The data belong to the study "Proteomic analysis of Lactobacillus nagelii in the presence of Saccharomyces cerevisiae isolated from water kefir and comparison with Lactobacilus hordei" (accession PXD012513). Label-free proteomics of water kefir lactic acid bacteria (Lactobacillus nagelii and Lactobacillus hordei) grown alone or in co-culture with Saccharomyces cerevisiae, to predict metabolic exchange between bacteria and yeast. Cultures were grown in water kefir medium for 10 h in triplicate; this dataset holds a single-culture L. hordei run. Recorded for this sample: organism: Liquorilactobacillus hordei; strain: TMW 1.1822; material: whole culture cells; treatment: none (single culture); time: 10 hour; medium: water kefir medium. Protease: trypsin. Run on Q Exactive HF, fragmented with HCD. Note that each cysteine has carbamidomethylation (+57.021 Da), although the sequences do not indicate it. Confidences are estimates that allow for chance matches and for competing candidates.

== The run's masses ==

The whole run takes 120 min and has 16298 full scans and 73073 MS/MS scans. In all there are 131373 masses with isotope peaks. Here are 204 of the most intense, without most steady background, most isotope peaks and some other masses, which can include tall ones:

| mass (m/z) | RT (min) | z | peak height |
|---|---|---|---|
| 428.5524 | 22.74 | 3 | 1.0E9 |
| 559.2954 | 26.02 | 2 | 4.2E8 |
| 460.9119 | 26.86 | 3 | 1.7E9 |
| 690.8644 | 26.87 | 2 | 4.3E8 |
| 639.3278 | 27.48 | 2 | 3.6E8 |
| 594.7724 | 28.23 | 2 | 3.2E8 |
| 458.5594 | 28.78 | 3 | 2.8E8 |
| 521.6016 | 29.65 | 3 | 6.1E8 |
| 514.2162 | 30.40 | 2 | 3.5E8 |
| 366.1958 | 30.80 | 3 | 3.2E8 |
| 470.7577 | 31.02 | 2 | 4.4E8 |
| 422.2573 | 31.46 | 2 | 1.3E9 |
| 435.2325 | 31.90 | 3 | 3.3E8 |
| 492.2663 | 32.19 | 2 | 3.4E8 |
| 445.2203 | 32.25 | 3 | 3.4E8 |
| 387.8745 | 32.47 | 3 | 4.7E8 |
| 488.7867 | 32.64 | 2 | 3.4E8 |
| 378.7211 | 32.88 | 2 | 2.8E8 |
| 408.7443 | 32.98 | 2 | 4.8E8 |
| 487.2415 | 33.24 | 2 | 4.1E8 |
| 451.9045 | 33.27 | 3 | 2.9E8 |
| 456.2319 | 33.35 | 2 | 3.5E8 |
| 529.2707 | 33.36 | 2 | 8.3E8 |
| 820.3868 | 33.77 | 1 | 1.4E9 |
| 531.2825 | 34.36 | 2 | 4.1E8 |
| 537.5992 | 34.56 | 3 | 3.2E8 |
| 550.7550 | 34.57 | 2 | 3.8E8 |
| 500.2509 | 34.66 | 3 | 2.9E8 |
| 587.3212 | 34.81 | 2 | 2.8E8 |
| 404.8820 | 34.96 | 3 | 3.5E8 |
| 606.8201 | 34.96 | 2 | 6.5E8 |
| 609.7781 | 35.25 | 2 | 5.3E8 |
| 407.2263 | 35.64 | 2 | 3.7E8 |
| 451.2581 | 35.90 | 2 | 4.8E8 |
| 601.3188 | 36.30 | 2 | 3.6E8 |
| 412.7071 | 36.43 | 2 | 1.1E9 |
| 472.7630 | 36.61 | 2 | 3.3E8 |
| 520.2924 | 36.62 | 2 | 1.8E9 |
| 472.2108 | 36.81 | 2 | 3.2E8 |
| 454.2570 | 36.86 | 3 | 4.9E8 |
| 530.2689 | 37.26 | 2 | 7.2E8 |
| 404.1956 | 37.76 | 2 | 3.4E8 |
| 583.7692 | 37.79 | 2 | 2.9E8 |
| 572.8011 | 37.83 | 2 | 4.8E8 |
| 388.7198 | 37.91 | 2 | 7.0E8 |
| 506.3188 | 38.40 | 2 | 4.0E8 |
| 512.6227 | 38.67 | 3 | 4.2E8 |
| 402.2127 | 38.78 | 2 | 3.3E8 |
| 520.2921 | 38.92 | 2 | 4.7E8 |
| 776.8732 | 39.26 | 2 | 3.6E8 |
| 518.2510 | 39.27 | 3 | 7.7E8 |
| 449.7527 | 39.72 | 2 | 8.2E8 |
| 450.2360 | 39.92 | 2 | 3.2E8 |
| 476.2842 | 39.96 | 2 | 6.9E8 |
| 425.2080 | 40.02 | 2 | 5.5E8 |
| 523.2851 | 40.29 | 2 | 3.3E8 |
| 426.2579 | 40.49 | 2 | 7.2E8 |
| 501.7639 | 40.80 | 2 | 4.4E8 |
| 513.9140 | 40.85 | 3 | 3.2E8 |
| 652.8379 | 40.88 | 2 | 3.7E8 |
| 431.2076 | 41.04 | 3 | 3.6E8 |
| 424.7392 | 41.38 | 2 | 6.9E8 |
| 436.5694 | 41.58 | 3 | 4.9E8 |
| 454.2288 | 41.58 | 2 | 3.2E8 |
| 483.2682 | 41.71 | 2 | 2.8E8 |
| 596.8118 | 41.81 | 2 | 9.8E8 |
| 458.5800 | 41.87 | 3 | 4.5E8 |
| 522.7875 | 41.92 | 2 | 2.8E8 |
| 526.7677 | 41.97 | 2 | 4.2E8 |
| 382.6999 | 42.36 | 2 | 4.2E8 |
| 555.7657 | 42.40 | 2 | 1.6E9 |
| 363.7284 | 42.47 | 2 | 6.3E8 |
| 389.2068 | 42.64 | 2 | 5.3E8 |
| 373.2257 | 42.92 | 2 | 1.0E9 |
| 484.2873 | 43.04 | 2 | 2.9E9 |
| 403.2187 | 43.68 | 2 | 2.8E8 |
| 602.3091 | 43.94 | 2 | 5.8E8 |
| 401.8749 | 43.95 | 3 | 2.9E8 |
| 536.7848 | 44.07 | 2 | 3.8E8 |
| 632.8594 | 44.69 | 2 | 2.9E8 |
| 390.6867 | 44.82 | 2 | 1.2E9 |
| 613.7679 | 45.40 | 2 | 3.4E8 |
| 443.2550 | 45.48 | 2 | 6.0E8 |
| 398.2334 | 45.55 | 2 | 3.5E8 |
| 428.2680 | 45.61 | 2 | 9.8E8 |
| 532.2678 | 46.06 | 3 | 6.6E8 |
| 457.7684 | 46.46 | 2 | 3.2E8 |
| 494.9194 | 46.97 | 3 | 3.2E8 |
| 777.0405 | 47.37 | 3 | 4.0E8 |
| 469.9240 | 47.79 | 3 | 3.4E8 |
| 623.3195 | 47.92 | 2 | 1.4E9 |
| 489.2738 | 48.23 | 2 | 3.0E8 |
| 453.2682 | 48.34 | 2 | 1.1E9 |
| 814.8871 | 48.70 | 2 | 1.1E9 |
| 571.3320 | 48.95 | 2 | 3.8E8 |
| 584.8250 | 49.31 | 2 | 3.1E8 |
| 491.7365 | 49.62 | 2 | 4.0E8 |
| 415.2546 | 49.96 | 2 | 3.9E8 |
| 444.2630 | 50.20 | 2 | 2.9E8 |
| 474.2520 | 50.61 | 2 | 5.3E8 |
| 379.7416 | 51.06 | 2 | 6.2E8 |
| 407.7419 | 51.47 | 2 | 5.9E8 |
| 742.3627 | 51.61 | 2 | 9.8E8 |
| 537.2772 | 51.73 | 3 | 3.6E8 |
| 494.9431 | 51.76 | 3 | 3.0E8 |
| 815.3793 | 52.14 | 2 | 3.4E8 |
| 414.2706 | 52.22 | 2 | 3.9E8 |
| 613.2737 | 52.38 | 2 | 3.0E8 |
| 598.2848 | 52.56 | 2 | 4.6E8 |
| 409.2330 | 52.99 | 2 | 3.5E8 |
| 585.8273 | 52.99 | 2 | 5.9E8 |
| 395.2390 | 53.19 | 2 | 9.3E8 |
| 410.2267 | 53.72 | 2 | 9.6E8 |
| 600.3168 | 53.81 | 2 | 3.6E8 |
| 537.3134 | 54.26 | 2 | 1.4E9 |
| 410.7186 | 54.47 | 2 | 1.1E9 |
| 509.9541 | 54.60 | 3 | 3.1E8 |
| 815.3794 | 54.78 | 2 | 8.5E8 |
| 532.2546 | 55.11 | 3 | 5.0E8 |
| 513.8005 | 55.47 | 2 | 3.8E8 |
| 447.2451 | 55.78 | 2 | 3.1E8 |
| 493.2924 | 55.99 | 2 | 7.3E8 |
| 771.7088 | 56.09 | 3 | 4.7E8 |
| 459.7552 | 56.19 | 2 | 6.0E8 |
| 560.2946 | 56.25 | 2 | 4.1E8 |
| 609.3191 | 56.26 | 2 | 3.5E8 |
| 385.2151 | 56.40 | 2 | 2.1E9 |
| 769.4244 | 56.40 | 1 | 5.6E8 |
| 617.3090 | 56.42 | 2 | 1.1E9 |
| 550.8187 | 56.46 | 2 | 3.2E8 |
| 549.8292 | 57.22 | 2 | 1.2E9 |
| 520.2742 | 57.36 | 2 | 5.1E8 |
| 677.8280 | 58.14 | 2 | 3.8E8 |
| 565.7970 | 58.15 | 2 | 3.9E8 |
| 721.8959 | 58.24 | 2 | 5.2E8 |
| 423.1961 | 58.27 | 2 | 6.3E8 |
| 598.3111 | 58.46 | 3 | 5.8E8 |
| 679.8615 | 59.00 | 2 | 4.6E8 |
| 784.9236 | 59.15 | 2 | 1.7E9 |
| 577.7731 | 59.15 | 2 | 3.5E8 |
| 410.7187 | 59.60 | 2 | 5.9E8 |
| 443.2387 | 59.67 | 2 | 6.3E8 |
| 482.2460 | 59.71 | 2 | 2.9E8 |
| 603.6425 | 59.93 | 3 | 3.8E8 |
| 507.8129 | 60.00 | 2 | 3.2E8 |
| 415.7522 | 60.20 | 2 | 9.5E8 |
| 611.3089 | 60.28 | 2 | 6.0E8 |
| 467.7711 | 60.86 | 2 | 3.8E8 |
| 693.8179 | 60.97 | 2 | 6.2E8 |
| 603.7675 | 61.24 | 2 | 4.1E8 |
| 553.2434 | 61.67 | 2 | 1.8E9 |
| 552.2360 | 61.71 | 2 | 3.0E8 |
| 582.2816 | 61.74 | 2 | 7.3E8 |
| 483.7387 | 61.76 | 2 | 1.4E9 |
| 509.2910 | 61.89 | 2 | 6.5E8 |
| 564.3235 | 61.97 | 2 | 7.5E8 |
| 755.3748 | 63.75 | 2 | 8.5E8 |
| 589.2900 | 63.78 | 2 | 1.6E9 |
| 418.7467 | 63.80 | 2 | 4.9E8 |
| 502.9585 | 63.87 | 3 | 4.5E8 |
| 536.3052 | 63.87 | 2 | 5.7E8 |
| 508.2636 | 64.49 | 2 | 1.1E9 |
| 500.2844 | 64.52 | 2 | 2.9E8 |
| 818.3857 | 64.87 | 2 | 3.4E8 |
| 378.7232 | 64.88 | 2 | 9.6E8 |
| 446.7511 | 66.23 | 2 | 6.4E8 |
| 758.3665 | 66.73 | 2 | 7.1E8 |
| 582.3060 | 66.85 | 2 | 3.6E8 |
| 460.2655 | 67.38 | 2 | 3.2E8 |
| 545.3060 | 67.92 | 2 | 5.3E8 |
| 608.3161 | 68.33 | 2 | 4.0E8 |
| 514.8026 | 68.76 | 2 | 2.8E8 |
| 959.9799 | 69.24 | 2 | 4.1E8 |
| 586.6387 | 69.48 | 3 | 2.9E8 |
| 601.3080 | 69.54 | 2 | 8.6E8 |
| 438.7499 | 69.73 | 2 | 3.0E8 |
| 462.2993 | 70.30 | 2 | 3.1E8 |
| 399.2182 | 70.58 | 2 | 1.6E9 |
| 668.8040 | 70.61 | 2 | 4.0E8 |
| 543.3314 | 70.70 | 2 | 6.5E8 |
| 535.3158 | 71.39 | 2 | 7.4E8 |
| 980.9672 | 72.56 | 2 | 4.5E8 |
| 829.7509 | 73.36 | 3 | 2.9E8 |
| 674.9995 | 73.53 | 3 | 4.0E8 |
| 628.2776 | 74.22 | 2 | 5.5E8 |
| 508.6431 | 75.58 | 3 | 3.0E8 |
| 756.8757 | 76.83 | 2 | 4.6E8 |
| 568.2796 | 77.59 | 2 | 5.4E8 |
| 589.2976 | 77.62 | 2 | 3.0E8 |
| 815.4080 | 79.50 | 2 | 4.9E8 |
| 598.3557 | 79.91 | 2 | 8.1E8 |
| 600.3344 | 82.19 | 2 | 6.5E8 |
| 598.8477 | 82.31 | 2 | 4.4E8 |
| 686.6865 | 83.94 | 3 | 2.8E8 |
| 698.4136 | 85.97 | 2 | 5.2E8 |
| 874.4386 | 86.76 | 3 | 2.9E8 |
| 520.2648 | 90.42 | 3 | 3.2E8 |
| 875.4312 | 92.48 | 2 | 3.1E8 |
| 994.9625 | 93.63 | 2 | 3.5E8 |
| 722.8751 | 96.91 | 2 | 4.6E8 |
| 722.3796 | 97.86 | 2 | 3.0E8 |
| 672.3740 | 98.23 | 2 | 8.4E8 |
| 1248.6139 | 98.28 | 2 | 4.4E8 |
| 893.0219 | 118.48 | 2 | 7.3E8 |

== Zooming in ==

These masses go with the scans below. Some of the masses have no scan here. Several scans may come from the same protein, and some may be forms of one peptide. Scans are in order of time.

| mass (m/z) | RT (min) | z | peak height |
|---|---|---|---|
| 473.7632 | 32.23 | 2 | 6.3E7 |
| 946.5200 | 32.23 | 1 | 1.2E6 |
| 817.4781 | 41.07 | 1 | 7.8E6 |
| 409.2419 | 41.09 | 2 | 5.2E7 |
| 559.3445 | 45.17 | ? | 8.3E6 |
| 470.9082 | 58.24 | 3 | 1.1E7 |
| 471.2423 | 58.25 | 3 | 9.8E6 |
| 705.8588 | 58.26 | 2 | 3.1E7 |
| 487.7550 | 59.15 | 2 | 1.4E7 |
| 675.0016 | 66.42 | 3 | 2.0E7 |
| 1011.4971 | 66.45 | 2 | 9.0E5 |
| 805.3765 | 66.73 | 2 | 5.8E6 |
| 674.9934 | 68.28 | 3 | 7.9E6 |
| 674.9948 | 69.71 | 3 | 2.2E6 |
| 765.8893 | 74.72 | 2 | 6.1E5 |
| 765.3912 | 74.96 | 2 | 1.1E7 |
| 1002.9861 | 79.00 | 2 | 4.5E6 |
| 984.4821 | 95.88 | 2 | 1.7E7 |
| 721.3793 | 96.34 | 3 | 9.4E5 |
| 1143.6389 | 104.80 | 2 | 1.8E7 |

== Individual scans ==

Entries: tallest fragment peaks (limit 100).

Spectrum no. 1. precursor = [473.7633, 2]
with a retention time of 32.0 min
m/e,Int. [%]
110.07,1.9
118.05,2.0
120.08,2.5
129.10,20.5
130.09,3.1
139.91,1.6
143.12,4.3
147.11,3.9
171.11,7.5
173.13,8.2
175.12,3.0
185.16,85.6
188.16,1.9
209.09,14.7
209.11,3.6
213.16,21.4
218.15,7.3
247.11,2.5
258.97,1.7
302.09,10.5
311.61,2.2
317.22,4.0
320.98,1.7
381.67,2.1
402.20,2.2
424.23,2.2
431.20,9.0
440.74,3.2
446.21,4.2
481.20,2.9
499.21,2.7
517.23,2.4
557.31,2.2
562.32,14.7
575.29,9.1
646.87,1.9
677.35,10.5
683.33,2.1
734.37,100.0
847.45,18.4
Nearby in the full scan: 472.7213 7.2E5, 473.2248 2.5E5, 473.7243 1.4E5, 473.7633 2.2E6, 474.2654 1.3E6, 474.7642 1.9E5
Match: VLGDGSTVAK
Estimated probability: 0.99
Protein: Peptide ABC transporter substrate-binding protein (BSQ49_01060, A0A3S6QM83, Liquorilactobacillus hordei)
Peak identities:
mz,ion
129.10,y1-H2O
130.09,y1-NH3
143.12,int. LG-CO
147.11,y1
171.11,int. LG
185.16,a2
213.16,b2
218.15,y2
317.22,y3
424.23,y9++
562.32,y6
677.35,y7
734.37,y8
847.45,y9

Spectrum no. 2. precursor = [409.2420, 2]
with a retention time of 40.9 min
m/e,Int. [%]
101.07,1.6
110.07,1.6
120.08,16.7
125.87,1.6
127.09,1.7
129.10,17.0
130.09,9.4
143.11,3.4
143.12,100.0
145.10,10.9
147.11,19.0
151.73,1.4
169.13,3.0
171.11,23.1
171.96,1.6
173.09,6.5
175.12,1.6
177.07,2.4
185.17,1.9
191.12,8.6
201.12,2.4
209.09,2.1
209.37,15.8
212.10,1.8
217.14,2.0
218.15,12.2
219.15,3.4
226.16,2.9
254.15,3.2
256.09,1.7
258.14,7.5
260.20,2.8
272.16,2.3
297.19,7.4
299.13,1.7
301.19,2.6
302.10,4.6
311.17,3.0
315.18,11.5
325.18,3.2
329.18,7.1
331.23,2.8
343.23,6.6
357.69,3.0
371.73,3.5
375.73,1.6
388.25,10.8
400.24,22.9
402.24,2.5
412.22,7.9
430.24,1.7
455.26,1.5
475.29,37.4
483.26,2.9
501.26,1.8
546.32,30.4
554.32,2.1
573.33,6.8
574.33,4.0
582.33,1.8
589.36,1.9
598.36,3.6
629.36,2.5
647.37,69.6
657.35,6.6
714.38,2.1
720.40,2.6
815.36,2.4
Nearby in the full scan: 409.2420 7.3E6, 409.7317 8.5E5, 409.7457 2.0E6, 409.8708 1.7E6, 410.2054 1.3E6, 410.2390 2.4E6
Match: GLTASGLAK
Estimated probability: 0.99
Protein: Peptide ABC transporter substrate-binding protein (BSQ49_01060, A0A3S6QM83, Liquorilactobacillus hordei)
Peak identities:
mz,ion
129.10,y1-H2O
130.09,y1-NH3
143.12,a2
145.10,int. TA-CO
147.11,y1
171.11,b2
173.09,int. TA
201.12,y2-NH3
218.15,y2
254.15,b3-H2O
258.14,int. SGL
272.16,b3
315.18,y7-H2O++
325.18,b4-H2O
329.18,int. ASGL
331.23,y3
371.73,y8-H2O++
388.25,y4
400.24,p-H2O++
412.22,b5-H2O
475.29,y5
546.32,y6
582.33,b7-H2O
629.36,y7-H2O
647.37,y7

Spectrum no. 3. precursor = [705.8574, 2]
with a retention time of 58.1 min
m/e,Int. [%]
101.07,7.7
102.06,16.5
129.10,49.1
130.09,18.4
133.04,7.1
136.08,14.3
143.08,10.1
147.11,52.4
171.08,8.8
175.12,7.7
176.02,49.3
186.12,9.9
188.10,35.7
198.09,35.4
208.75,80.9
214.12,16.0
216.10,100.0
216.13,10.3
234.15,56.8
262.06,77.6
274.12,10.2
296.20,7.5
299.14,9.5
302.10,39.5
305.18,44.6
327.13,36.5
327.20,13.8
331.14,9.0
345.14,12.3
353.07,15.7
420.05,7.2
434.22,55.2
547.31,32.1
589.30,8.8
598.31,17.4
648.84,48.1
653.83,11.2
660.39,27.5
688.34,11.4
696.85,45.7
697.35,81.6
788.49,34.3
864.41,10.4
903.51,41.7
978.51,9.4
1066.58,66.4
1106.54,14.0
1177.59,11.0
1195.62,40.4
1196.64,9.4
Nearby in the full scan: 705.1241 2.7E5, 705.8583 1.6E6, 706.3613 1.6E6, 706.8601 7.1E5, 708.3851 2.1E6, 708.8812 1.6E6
Match: NTEYDKLIEASK
Estimated probability: 0.99
Protein: Peptide ABC transporter substrate-binding protein (BSQ49_01060, A0A3S6QM83, Liquorilactobacillus hordei)
Peak identities:
mz,ion
102.06,Imm-E
129.10,y1-H2O
130.09,y1-NH3
136.08,Imm-Y
147.11,y1
188.10,a2
198.09,b2-H2O
216.10,b2
216.13,y2-H2O
234.15,y2
305.18,y3
327.13,b3-H2O
345.14,b3
434.22,y4
547.31,y5
589.30,y10-H2O++
598.31,y10++
648.84,y11++
660.39,y6
696.85,p-H2O++
697.35,p-NH3++
788.49,y7
864.41,b7
903.51,y8
1066.58,y9
1106.54,b9
1195.62,y10

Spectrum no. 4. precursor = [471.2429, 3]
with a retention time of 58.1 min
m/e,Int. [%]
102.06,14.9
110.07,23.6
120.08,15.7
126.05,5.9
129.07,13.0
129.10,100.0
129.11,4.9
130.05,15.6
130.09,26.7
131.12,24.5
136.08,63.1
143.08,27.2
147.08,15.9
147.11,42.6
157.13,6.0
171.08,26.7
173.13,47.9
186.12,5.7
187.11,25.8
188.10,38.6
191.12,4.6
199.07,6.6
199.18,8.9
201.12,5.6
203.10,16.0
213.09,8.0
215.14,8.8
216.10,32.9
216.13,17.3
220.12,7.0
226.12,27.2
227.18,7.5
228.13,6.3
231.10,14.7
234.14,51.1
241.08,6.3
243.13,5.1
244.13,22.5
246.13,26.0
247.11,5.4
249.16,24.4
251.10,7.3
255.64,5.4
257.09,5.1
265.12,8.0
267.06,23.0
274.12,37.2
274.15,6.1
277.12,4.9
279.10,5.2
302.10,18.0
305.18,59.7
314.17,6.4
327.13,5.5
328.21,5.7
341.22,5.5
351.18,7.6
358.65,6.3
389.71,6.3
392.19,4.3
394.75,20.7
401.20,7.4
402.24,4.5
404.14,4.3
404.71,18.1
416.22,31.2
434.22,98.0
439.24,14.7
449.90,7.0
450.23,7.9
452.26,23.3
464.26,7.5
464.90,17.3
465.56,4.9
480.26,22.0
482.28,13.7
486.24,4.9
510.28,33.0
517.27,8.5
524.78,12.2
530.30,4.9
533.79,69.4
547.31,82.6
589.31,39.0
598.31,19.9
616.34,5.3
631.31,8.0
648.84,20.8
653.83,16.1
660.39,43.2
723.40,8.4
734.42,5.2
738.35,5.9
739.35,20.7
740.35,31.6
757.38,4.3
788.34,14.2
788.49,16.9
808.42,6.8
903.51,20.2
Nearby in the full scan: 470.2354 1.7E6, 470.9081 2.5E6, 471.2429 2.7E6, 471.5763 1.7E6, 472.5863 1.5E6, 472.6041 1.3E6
Match: NTEYDKLIEASK with an M+1 precursor
Estimated probability: 0.99
Protein: Peptide ABC transporter substrate-binding protein (BSQ49_01060, A0A3S6QM83, Liquorilactobacillus hordei)
Peak identities:
mz,ion
102.06,Imm-E
129.10,y1-H2O
130.09,y1-NH3
136.08,Imm-Y
147.11,y1
188.10,a2
199.07,b2-NH3
199.18,int. LI-CO
203.10,int. TE-CO
213.09,int. TE-H2O
215.14,int. IE-CO
216.10,b2
216.13,y2-H2O
227.18,int. LI
231.10,int. TE
234.14,y2
243.13,int. IE
244.13,int. DK
251.10,int. YD-CO
279.10,int. YD
305.18,y3
314.17,int. IEA
327.13,b3-H2O
394.75,y7++
416.22,y4-H2O
434.22,y4
452.26,y8++
464.90,p-H2O+++
524.78,y9-H2O++
533.79,y9++
547.31,y5
589.31,y10-H2O++
598.31,y10++
648.84,y11++
660.39,y6
788.49,y7
903.51,y8

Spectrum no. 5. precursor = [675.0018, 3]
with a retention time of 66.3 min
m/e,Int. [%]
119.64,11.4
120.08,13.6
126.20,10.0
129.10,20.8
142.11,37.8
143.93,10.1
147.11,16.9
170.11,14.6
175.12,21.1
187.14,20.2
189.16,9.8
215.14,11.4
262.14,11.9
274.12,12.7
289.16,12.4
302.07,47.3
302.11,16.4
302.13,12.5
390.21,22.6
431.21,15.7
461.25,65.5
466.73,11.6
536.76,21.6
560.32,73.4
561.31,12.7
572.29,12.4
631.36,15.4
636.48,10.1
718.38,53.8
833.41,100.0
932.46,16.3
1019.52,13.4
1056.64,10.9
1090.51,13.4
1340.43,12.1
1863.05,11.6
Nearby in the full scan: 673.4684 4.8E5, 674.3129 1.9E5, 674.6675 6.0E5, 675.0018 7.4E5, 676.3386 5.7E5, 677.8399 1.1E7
Match: LNGKDFADAASVDSAVATNR with an M+1 precursor
Estimated probability: 0.99
Protein: Peptide ABC transporter substrate-binding protein (BSQ49_01060, A0A3S6QM83, Liquorilactobacillus hordei)
Peak identities:
mz,ion
120.08,Imm-F
175.12,y1
289.16,y2
302.13,int. SVD
390.21,y3
431.21,b8++
461.25,y4
466.73,b9++
536.76,b11-H2O++
560.32,y5
572.29,y12-H2O++
631.36,y6
718.38,y7
833.41,y8
932.46,b9
1019.52,y10
1090.51,b11

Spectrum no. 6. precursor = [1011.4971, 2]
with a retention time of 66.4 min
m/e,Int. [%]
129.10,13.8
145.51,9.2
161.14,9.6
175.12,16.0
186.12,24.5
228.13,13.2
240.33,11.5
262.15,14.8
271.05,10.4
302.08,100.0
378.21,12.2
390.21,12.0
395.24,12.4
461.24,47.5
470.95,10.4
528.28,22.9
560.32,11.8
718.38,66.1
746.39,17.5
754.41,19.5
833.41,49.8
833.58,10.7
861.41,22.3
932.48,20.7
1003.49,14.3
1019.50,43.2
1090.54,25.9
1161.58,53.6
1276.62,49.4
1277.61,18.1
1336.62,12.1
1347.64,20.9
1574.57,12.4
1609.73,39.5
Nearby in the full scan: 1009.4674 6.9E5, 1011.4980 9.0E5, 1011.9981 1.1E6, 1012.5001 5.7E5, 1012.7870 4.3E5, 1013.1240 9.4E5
Match: LNGKDFADAASVDSAVATNR
Estimated probability: 0.99
Protein: Peptide ABC transporter substrate-binding protein (BSQ49_01060, A0A3S6QM83, Liquorilactobacillus hordei)
Peak identities:
mz,ion
175.12,y1
186.12,int. GK
228.13,b2
390.21,y3
395.24,b4-H2O
461.24,y4
528.28,b5
560.32,y5
718.38,y7
746.39,b7
833.41,y8
861.41,b8
932.48,y9
1003.49,b10
1019.50,y10
1090.54,y11
1161.58,y12
1276.62,y13
1347.64,y14
1609.73,y16

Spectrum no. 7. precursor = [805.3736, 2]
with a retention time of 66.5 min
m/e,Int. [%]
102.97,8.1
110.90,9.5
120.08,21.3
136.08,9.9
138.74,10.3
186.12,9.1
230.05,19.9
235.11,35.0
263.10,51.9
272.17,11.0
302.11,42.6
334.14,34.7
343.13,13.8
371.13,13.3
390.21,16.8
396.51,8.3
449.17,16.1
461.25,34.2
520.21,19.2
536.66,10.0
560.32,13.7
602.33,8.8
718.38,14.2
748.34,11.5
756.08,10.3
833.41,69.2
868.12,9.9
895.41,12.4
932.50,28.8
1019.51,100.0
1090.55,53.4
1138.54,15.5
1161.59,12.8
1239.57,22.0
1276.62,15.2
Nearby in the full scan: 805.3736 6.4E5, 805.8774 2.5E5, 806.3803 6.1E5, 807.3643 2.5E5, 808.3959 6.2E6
Compared with scan 6, this peptide measures about 412.25 Da lighter. Shared peaks include that scan's y4, y5, y7, y8, y10, y11, y12 and y13. Moved by the same mass: scan 6's b7 to 334.14 (b3 here), b8 to 449.17 (b4 here).
Match: DFADAASVDSAVATNR
Estimated probability: 0.99
Protein: Peptide ABC transporter substrate-binding protein (BSQ49_01060, A0A3S6QM83, Liquorilactobacillus hordei)
Peak identities:
mz,ion
120.08,Imm-F
235.11,a2
263.10,b2
334.14,b3
390.21,y3
449.17,b4
461.25,y4
520.21,b5
560.32,y5
718.38,y7
833.41,y8
1019.51,y10
1090.55,y11
1161.59,y12
1276.62,y13

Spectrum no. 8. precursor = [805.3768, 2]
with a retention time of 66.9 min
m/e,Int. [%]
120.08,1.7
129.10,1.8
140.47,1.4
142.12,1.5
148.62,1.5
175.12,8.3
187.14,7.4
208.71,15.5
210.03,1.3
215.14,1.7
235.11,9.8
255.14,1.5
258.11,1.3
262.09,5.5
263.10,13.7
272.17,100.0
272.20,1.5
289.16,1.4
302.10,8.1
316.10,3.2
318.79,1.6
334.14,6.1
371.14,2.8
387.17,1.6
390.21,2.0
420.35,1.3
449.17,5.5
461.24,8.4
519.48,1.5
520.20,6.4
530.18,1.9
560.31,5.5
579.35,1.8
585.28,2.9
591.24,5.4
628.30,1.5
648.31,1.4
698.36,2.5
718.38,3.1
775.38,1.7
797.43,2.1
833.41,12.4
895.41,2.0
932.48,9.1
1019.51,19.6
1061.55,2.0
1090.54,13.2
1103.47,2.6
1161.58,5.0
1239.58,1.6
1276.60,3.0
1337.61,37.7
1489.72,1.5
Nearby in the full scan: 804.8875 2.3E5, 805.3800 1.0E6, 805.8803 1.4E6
The same precursor as scan 7 and at about the same time. The peaks in common include that scan's y4, y5, y7, y8, y10, y11, y12 and y13.
Match: DFADAASVDSAVATNR
Estimated probability: 0.99
Protein: Peptide ABC transporter substrate-binding protein (BSQ49_01060, A0A3S6QM83, Liquorilactobacillus hordei)
Peak identities:
mz,ion
120.08,Imm-F
175.12,y1
235.11,a2
258.11,int. ADA
263.10,b2
289.16,y2
334.14,b3
390.21,y3
449.17,b4
461.24,y4
520.20,b5
560.31,y5
591.24,b6
718.38,y7
833.41,y8
932.48,y9
1019.51,y10
1090.54,y11
1161.58,y12
1276.60,y13

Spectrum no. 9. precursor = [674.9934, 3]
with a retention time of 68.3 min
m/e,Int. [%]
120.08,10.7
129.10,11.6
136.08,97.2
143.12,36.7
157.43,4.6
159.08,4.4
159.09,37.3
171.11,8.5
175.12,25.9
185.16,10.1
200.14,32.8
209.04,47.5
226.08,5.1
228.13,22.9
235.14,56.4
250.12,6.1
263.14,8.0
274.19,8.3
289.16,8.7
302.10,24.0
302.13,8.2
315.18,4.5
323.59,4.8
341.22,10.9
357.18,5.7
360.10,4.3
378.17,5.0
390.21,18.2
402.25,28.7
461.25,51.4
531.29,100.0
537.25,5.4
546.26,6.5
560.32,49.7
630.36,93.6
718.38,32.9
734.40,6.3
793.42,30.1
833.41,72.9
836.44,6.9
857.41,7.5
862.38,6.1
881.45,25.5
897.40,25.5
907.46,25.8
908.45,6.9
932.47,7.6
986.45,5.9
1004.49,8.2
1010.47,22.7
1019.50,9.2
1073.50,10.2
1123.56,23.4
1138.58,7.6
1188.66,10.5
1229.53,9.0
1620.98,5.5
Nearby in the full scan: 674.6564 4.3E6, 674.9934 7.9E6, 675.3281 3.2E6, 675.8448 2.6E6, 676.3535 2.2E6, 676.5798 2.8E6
Match: no confident match

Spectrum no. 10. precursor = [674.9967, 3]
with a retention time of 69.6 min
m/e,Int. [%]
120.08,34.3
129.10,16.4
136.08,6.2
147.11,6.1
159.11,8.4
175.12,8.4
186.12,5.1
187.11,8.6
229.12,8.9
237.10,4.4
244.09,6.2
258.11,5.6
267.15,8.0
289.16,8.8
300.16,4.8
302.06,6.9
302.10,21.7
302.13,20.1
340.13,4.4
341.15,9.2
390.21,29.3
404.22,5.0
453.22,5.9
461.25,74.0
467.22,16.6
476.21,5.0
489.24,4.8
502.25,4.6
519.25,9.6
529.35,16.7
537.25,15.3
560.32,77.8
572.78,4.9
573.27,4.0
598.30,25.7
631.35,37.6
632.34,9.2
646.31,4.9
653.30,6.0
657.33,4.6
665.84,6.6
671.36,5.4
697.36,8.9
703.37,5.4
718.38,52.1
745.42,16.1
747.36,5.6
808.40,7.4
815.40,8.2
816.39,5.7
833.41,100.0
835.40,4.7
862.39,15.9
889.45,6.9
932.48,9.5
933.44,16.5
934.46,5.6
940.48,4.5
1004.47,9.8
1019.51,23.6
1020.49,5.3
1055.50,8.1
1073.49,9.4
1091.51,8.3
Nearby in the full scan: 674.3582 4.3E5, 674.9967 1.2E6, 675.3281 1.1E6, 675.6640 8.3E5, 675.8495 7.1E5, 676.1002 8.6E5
Compared with scan 6, this peptide measures about 0.99 Da heavier. Recurring here: that scan's y1, y3, y4, y5, y7, y8, y9 and y10. Shifted by that mass: scan 6's b2 to 229.12, b7 to 747.36, b8 to 862.39, b10 to 1004.47.
Match: LN[Deamidated]GKDFADAASVDSAVATNR
Estimated probability: 0.95
Protein: Peptide ABC transporter substrate-binding protein (BSQ49_01060, A0A3S6QM83, Liquorilactobacillus hordei)
Peak identities:
mz,ion
120.08,Imm-F
159.11,int. SV-CO
175.12,y1
186.12,int. GK
187.11,int. SV
229.12,b2
258.11,int. ADA
289.16,y2
302.13,int. SVD
390.21,y3
461.25,y4
467.22,b9++
537.25,b11-H2O++
560.32,y5
572.78,y12-NH3++
631.35,y6
653.30,b13++
718.38,y7
747.36,b7
815.40,y8-H2O
816.39,y8-NH3
833.41,y8
862.39,b8
932.48,y9
933.44,b9
1004.47,b10
1019.51,y10
1073.49,b11-H2O
1091.51,b11

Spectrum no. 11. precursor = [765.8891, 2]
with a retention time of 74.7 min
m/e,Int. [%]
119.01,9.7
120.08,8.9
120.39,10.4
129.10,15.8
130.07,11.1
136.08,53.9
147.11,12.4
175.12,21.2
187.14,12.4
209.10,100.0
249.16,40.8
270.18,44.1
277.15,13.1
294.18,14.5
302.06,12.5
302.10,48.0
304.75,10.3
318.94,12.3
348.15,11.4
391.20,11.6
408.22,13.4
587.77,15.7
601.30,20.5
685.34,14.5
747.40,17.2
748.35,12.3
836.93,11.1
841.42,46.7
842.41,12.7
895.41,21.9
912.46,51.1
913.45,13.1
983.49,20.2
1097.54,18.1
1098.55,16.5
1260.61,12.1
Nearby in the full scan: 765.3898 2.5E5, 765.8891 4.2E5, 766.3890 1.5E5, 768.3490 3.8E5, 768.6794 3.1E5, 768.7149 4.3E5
Match: GVIYNAAGVNYNFK with an M+1 precursor
Estimated probability: 0.99
Protein: Peptide ABC transporter substrate-binding protein (BSQ49_01060, A0A3S6QM83, Liquorilactobacillus hordei)
Peak identities:
mz,ion
120.08,Imm-F
129.10,a2
136.08,Imm-Y
147.11,y1
270.18,b3
277.15,y2-NH3
294.18,y2
391.20,y3-NH3
408.22,y3
601.30,b6-NH3
685.34,y5
841.42,y7
912.46,y8
983.49,y9
1097.54,y10
1260.61,y11

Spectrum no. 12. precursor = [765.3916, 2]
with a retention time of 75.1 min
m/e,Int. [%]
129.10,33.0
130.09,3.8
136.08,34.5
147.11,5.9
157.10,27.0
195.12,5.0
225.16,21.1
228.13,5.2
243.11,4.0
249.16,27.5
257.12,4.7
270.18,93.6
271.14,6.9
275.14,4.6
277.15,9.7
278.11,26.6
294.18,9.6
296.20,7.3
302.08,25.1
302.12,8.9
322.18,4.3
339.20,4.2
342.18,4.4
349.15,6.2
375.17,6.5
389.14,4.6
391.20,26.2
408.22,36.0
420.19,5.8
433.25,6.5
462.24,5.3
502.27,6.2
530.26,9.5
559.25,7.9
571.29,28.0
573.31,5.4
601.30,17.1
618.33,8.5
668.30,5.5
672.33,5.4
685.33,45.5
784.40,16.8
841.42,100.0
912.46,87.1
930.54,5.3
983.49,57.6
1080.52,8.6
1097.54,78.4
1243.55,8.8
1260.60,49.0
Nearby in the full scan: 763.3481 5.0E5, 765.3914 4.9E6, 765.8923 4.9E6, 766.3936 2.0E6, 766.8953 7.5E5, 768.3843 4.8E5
Match: GVIYNAAGVNYNFK
Estimated probability: 0.99
Protein: Peptide ABC transporter substrate-binding protein (BSQ49_01060, A0A3S6QM83, Liquorilactobacillus hordei)
Peak identities:
mz,ion
129.10,a2
130.09,y1-NH3
136.08,Imm-Y
147.11,y1
157.10,b2
228.13,int. AGV
257.12,int. NAA
270.18,b3
271.14,int. GVN
277.15,y2-NH3
278.11,int. YN
294.18,y2
349.15,int. YNA
391.20,y3-NH3
408.22,y3
420.19,int. YNAA
433.25,b4
530.26,b5-NH3
571.29,y4
601.30,b6-NH3
618.33,b6
668.30,y5-NH3
672.33,b7-NH3
685.33,y5
784.40,y6
841.42,y7
912.46,y8
983.49,y9
1080.52,y10-NH3
1097.54,y10
1260.60,y11

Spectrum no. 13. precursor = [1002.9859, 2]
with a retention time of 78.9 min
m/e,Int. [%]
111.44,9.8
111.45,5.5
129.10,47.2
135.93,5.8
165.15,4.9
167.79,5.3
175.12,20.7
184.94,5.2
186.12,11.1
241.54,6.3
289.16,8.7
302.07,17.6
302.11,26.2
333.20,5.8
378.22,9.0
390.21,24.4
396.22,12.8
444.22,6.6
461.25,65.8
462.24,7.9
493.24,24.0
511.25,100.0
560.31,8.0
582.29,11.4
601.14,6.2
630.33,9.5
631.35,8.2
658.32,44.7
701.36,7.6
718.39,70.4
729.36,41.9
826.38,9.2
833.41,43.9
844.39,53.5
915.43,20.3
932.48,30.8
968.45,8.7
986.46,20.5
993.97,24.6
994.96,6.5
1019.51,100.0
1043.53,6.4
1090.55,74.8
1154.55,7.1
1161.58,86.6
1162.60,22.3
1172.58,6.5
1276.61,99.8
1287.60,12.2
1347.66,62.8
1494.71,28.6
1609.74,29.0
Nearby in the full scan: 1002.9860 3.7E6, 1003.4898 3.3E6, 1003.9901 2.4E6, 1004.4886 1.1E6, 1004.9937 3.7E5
Compared with scan 6, this peptide measures about 17.02 Da lighter. Recurring here: scan 6's y8, y9, y10, y11, y12, y13, y14 and y16. Moved by the same mass: that scan's b5 to 511.25, b7 to 729.36, b8 to 844.39, b10 to 986.46.
Match: LN[Ammonia-loss]GKDFADAASVDSAVATNR
Estimated probability: 0.70
Close rivals: none of these 0.30
Protein: Peptide ABC transporter substrate-binding protein (BSQ49_01060, A0A3S6QM83, Liquorilactobacillus hordei), if the peptide is right
Peak identities:
mz,ion
175.12,y1
186.12,int. GK
289.16,y2
378.22,b4-H2O
390.21,y3
396.22,b4
444.22,y4-NH3
461.25,y4
493.24,b5-H2O
511.25,b5
560.31,y5
630.33,a6
631.35,y6
658.32,b6
701.36,y7-NH3
718.39,y7
729.36,b7
826.38,b8-H2O
833.41,y8
844.39,b8
915.43,b9
932.48,y9
968.45,b10-H2O
986.46,b10
993.97,p-H2O++
1019.51,y10
1090.55,y11
1154.55,b12-H2O
1161.58,y12
1276.61,y13
1287.60,b13
1347.66,y14
1494.71,y15
1609.74,y16

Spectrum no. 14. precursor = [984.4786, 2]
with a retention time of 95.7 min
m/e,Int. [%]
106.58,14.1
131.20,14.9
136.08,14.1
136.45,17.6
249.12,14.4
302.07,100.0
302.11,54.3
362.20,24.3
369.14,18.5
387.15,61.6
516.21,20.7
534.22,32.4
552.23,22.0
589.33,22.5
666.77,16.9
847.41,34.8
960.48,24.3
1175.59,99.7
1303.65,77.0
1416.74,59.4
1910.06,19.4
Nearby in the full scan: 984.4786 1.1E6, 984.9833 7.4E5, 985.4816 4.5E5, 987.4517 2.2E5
Match: DSTTFLQSQIEENLSGAK
Estimated probability: 0.90
Protein: Peptide ABC transporter substrate-binding protein (BSQ49_01060, A0A3S6QM83, Liquorilactobacillus hordei)
Peak identities:
mz,ion
249.12,int. TF
362.20,y4
387.15,b4-H2O
534.22,b5-H2O
552.23,b5
589.33,y6
847.41,y8
1175.59,y11
1303.65,y12
1416.74,y13

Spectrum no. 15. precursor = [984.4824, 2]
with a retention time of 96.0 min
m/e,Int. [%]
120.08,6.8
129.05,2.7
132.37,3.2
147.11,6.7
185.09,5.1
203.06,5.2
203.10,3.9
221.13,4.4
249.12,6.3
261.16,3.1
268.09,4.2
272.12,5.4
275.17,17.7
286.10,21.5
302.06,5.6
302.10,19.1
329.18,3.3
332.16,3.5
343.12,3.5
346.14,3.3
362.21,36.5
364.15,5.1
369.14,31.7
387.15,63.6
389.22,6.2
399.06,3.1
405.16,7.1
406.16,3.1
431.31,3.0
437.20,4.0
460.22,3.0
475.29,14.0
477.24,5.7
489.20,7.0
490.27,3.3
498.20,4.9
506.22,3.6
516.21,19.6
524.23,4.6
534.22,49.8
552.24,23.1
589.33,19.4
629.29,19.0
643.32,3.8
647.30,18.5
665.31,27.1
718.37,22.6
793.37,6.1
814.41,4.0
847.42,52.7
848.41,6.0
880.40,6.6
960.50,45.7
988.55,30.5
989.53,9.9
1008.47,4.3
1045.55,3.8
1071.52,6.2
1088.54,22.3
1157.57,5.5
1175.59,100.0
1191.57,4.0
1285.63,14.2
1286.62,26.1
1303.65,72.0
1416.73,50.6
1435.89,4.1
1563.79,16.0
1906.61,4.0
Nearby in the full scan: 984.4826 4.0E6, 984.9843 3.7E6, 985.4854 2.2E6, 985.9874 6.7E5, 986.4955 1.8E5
The same precursor as scan 14 and at about the same time. The peaks in common include scan 14's b5, y4, y6, y8, y11, y12 and y13.
Match: DSTTFLQSQIEENLSGAK
Estimated probability: 0.99
Protein: Peptide ABC transporter substrate-binding protein (BSQ49_01060, A0A3S6QM83, Liquorilactobacillus hordei)
Peak identities:
mz,ion
120.08,Imm-F
147.11,y1
185.09,int. TT-H2O
203.06,b2
203.10,int. TT
221.13,int. TF-CO
249.12,int. TF
275.17,y3
286.10,b3-H2O
329.18,int. LQS
362.21,y4
387.15,b4-H2O
389.22,int. FLQ
405.16,b4
475.29,y5
524.23,a5
534.22,b5-H2O
552.24,b5
589.33,y6
643.32,y12-H2O++
647.30,b6-H2O
665.31,b6
718.37,y7
793.37,b7
847.42,y8
880.40,b8
960.50,y9
1008.47,b9
1071.52,y10-NH3
1088.54,y10
1157.57,y11-H2O
1175.59,y11
1285.63,y12-H2O
1286.62,y12-NH3
1303.65,y12
1416.73,y13
1563.79,y14

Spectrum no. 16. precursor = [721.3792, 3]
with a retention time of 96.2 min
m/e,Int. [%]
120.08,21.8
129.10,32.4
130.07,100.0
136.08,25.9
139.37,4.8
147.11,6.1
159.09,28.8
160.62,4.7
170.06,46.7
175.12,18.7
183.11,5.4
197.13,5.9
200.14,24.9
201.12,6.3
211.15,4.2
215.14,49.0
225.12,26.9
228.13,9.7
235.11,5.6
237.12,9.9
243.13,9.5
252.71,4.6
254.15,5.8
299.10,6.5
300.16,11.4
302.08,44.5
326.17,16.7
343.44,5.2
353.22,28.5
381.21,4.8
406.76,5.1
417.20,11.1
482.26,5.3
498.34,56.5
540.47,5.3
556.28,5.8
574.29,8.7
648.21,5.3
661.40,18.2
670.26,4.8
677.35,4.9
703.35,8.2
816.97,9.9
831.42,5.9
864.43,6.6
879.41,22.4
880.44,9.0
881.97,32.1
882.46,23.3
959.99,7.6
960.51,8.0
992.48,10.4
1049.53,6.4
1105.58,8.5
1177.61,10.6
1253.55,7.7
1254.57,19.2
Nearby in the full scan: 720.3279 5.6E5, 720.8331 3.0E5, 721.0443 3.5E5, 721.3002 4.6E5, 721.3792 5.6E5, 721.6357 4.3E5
Match: ELGVTSLDIQLLSDDTDKAK with an M+1 precursor
Estimated probability: 0.90
Protein: Peptide ABC transporter substrate-binding protein (BSQ49_01060, A0A3S6QM83, Liquorilactobacillus hordei)
Peak identities:
mz,ion
129.10,y1-H2O
147.11,y1
200.14,y2-H2O
201.12,y2-NH3
215.14,a2
225.12,b2-H2O
243.13,b2
300.16,b3
381.21,b4-H2O
417.20,int. TSLD
482.26,b5-H2O
677.35,y6
879.41,y8
881.97,y16++
959.99,y18++
992.48,y9
1105.58,y10

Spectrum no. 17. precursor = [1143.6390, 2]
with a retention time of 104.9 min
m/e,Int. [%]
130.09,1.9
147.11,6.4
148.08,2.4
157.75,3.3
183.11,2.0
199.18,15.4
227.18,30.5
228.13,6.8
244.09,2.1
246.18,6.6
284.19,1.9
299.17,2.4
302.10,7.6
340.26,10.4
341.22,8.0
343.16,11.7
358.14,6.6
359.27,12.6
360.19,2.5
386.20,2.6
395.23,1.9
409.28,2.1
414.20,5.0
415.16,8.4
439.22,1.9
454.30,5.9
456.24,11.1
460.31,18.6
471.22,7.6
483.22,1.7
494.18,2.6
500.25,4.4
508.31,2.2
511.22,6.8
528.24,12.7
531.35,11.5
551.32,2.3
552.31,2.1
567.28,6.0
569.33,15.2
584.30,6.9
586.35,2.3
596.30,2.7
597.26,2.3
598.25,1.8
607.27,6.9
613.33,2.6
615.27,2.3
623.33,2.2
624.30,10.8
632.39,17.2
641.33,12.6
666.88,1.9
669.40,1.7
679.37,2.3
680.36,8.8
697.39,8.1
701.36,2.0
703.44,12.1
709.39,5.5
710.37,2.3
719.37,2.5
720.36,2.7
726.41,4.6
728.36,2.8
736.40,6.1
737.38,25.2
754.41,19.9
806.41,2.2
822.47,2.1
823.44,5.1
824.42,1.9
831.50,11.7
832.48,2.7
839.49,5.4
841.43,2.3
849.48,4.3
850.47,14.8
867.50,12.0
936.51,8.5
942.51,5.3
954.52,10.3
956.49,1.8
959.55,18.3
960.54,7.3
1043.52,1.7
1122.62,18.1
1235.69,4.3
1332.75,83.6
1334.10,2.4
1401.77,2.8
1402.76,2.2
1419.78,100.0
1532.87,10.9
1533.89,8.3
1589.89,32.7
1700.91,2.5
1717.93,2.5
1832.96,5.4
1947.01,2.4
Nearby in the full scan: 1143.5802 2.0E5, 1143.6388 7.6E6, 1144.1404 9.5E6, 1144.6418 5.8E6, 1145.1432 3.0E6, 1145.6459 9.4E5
Match: ILLNDQGISPLYQQATATLVK
Estimated probability: 0.99
Protein: Peptide ABC transporter substrate-binding protein (BSQ49_01060, A0A3S6QM83, Liquorilactobacillus hordei)
Peak identities:
mz,ion
130.09,y1-NH3
147.11,y1
199.18,a2
227.18,b2
228.13,int. LN
244.09,int. DQ
246.18,y2
299.17,int. QGI
340.26,b3
341.22,int. LLN
343.16,int. LND
358.14,int. NDQ
359.27,y3
386.20,int. QGIS
414.20,int. DQGI
415.16,int. NDQG
454.30,b4
456.24,int. LLND
460.31,y4
471.22,int. LNDQ
531.35,y5
551.32,b5-H2O
552.31,b5-NH3
569.33,b5
632.39,y6
666.88,y12++
679.37,b6-H2O
680.36,b6-NH3
697.39,b6
701.36,int. PLYQQA
703.44,y7
726.41,a7
736.40,b7-H2O
737.38,b7-NH3
754.41,b7
831.50,y8
839.49,a8
849.48,b8-H2O
850.47,b8-NH3
867.50,b8
936.51,b9-H2O
954.52,b9
959.55,y9
1122.62,y10
1235.69,y11
1332.75,y12
1401.77,y13-H2O
1402.76,y13-NH3
1419.78,y13
1532.87,y14
1589.89,y15
1700.91,y16-NH3
1717.93,y16
1832.96,y17
1947.01,y18

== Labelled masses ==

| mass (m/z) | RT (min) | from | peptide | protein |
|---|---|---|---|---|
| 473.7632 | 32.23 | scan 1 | VLGDGSTVAK | Peptide ABC transporter substrate-binding protein (A0A3S6QM83) |
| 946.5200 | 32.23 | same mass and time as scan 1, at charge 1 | VLGDGSTVAK | Peptide ABC transporter substrate-binding protein (A0A3S6QM83) |
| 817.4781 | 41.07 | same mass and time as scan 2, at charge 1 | GLTASGLAK | Peptide ABC transporter substrate-binding protein (A0A3S6QM83) |
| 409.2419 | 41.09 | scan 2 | GLTASGLAK | Peptide ABC transporter substrate-binding protein (A0A3S6QM83) |
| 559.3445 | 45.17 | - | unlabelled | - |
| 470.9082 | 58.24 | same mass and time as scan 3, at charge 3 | NTEYDKLIEASK | Peptide ABC transporter substrate-binding protein (A0A3S6QM83) |
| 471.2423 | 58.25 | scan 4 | NTEYDKLIEASK with an M+1 precursor | Peptide ABC transporter substrate-binding protein (A0A3S6QM83) |
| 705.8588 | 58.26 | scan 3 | NTEYDKLIEASK | Peptide ABC transporter substrate-binding protein (A0A3S6QM83) |
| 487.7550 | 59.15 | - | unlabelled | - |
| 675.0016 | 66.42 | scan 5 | LNGKDFADAASVDSAVATNR with an M+1 precursor | Peptide ABC transporter substrate-binding protein (A0A3S6QM83) |
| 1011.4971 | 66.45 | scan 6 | LNGKDFADAASVDSAVATNR | Peptide ABC transporter substrate-binding protein (A0A3S6QM83) |
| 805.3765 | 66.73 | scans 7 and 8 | DFADAASVDSAVATNR | Peptide ABC transporter substrate-binding protein (A0A3S6QM83) |
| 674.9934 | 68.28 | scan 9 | unlabelled | - |
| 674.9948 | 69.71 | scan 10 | LN[Deamidated]GKDFADAASVDSAVATNR | Peptide ABC transporter substrate-binding protein (A0A3S6QM83) |
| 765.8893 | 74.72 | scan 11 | GVIYNAAGVNYNFK with an M+1 precursor | Peptide ABC transporter substrate-binding protein (A0A3S6QM83) |
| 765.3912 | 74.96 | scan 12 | GVIYNAAGVNYNFK | Peptide ABC transporter substrate-binding protein (A0A3S6QM83) |
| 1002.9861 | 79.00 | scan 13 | LN[Ammonia-loss]GKDFADAASVDSAVATNR (uncertain) | Peptide ABC transporter substrate-binding protein (A0A3S6QM83), if the peptide is right |
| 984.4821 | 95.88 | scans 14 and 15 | DSTTFLQSQIEENLSGAK | Peptide ABC transporter substrate-binding protein (A0A3S6QM83) |
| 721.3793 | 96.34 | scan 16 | ELGVTSLDIQLLSDDTDKAK with an M+1 precursor | Peptide ABC transporter substrate-binding protein (A0A3S6QM83) |
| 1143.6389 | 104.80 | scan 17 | ILLNDQGISPLYQQATATLVK | Peptide ABC transporter substrate-binding protein (A0A3S6QM83) |

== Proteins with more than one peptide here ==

- Scans 1, 2, 3, 4, 5, 6, 7, 8, 10, 11, 12, 14, 15, 16 and 17: 9 peptides of Peptide ABC transporter substrate-binding protein (BSQ49_01060, A0A3S6QM83, Liquorilactobacillus hordei). These scans cover residues 324-362, 375-412, 466-477, 497-517 and 522-535 of its 541 residues. Scan 13 may belong here too.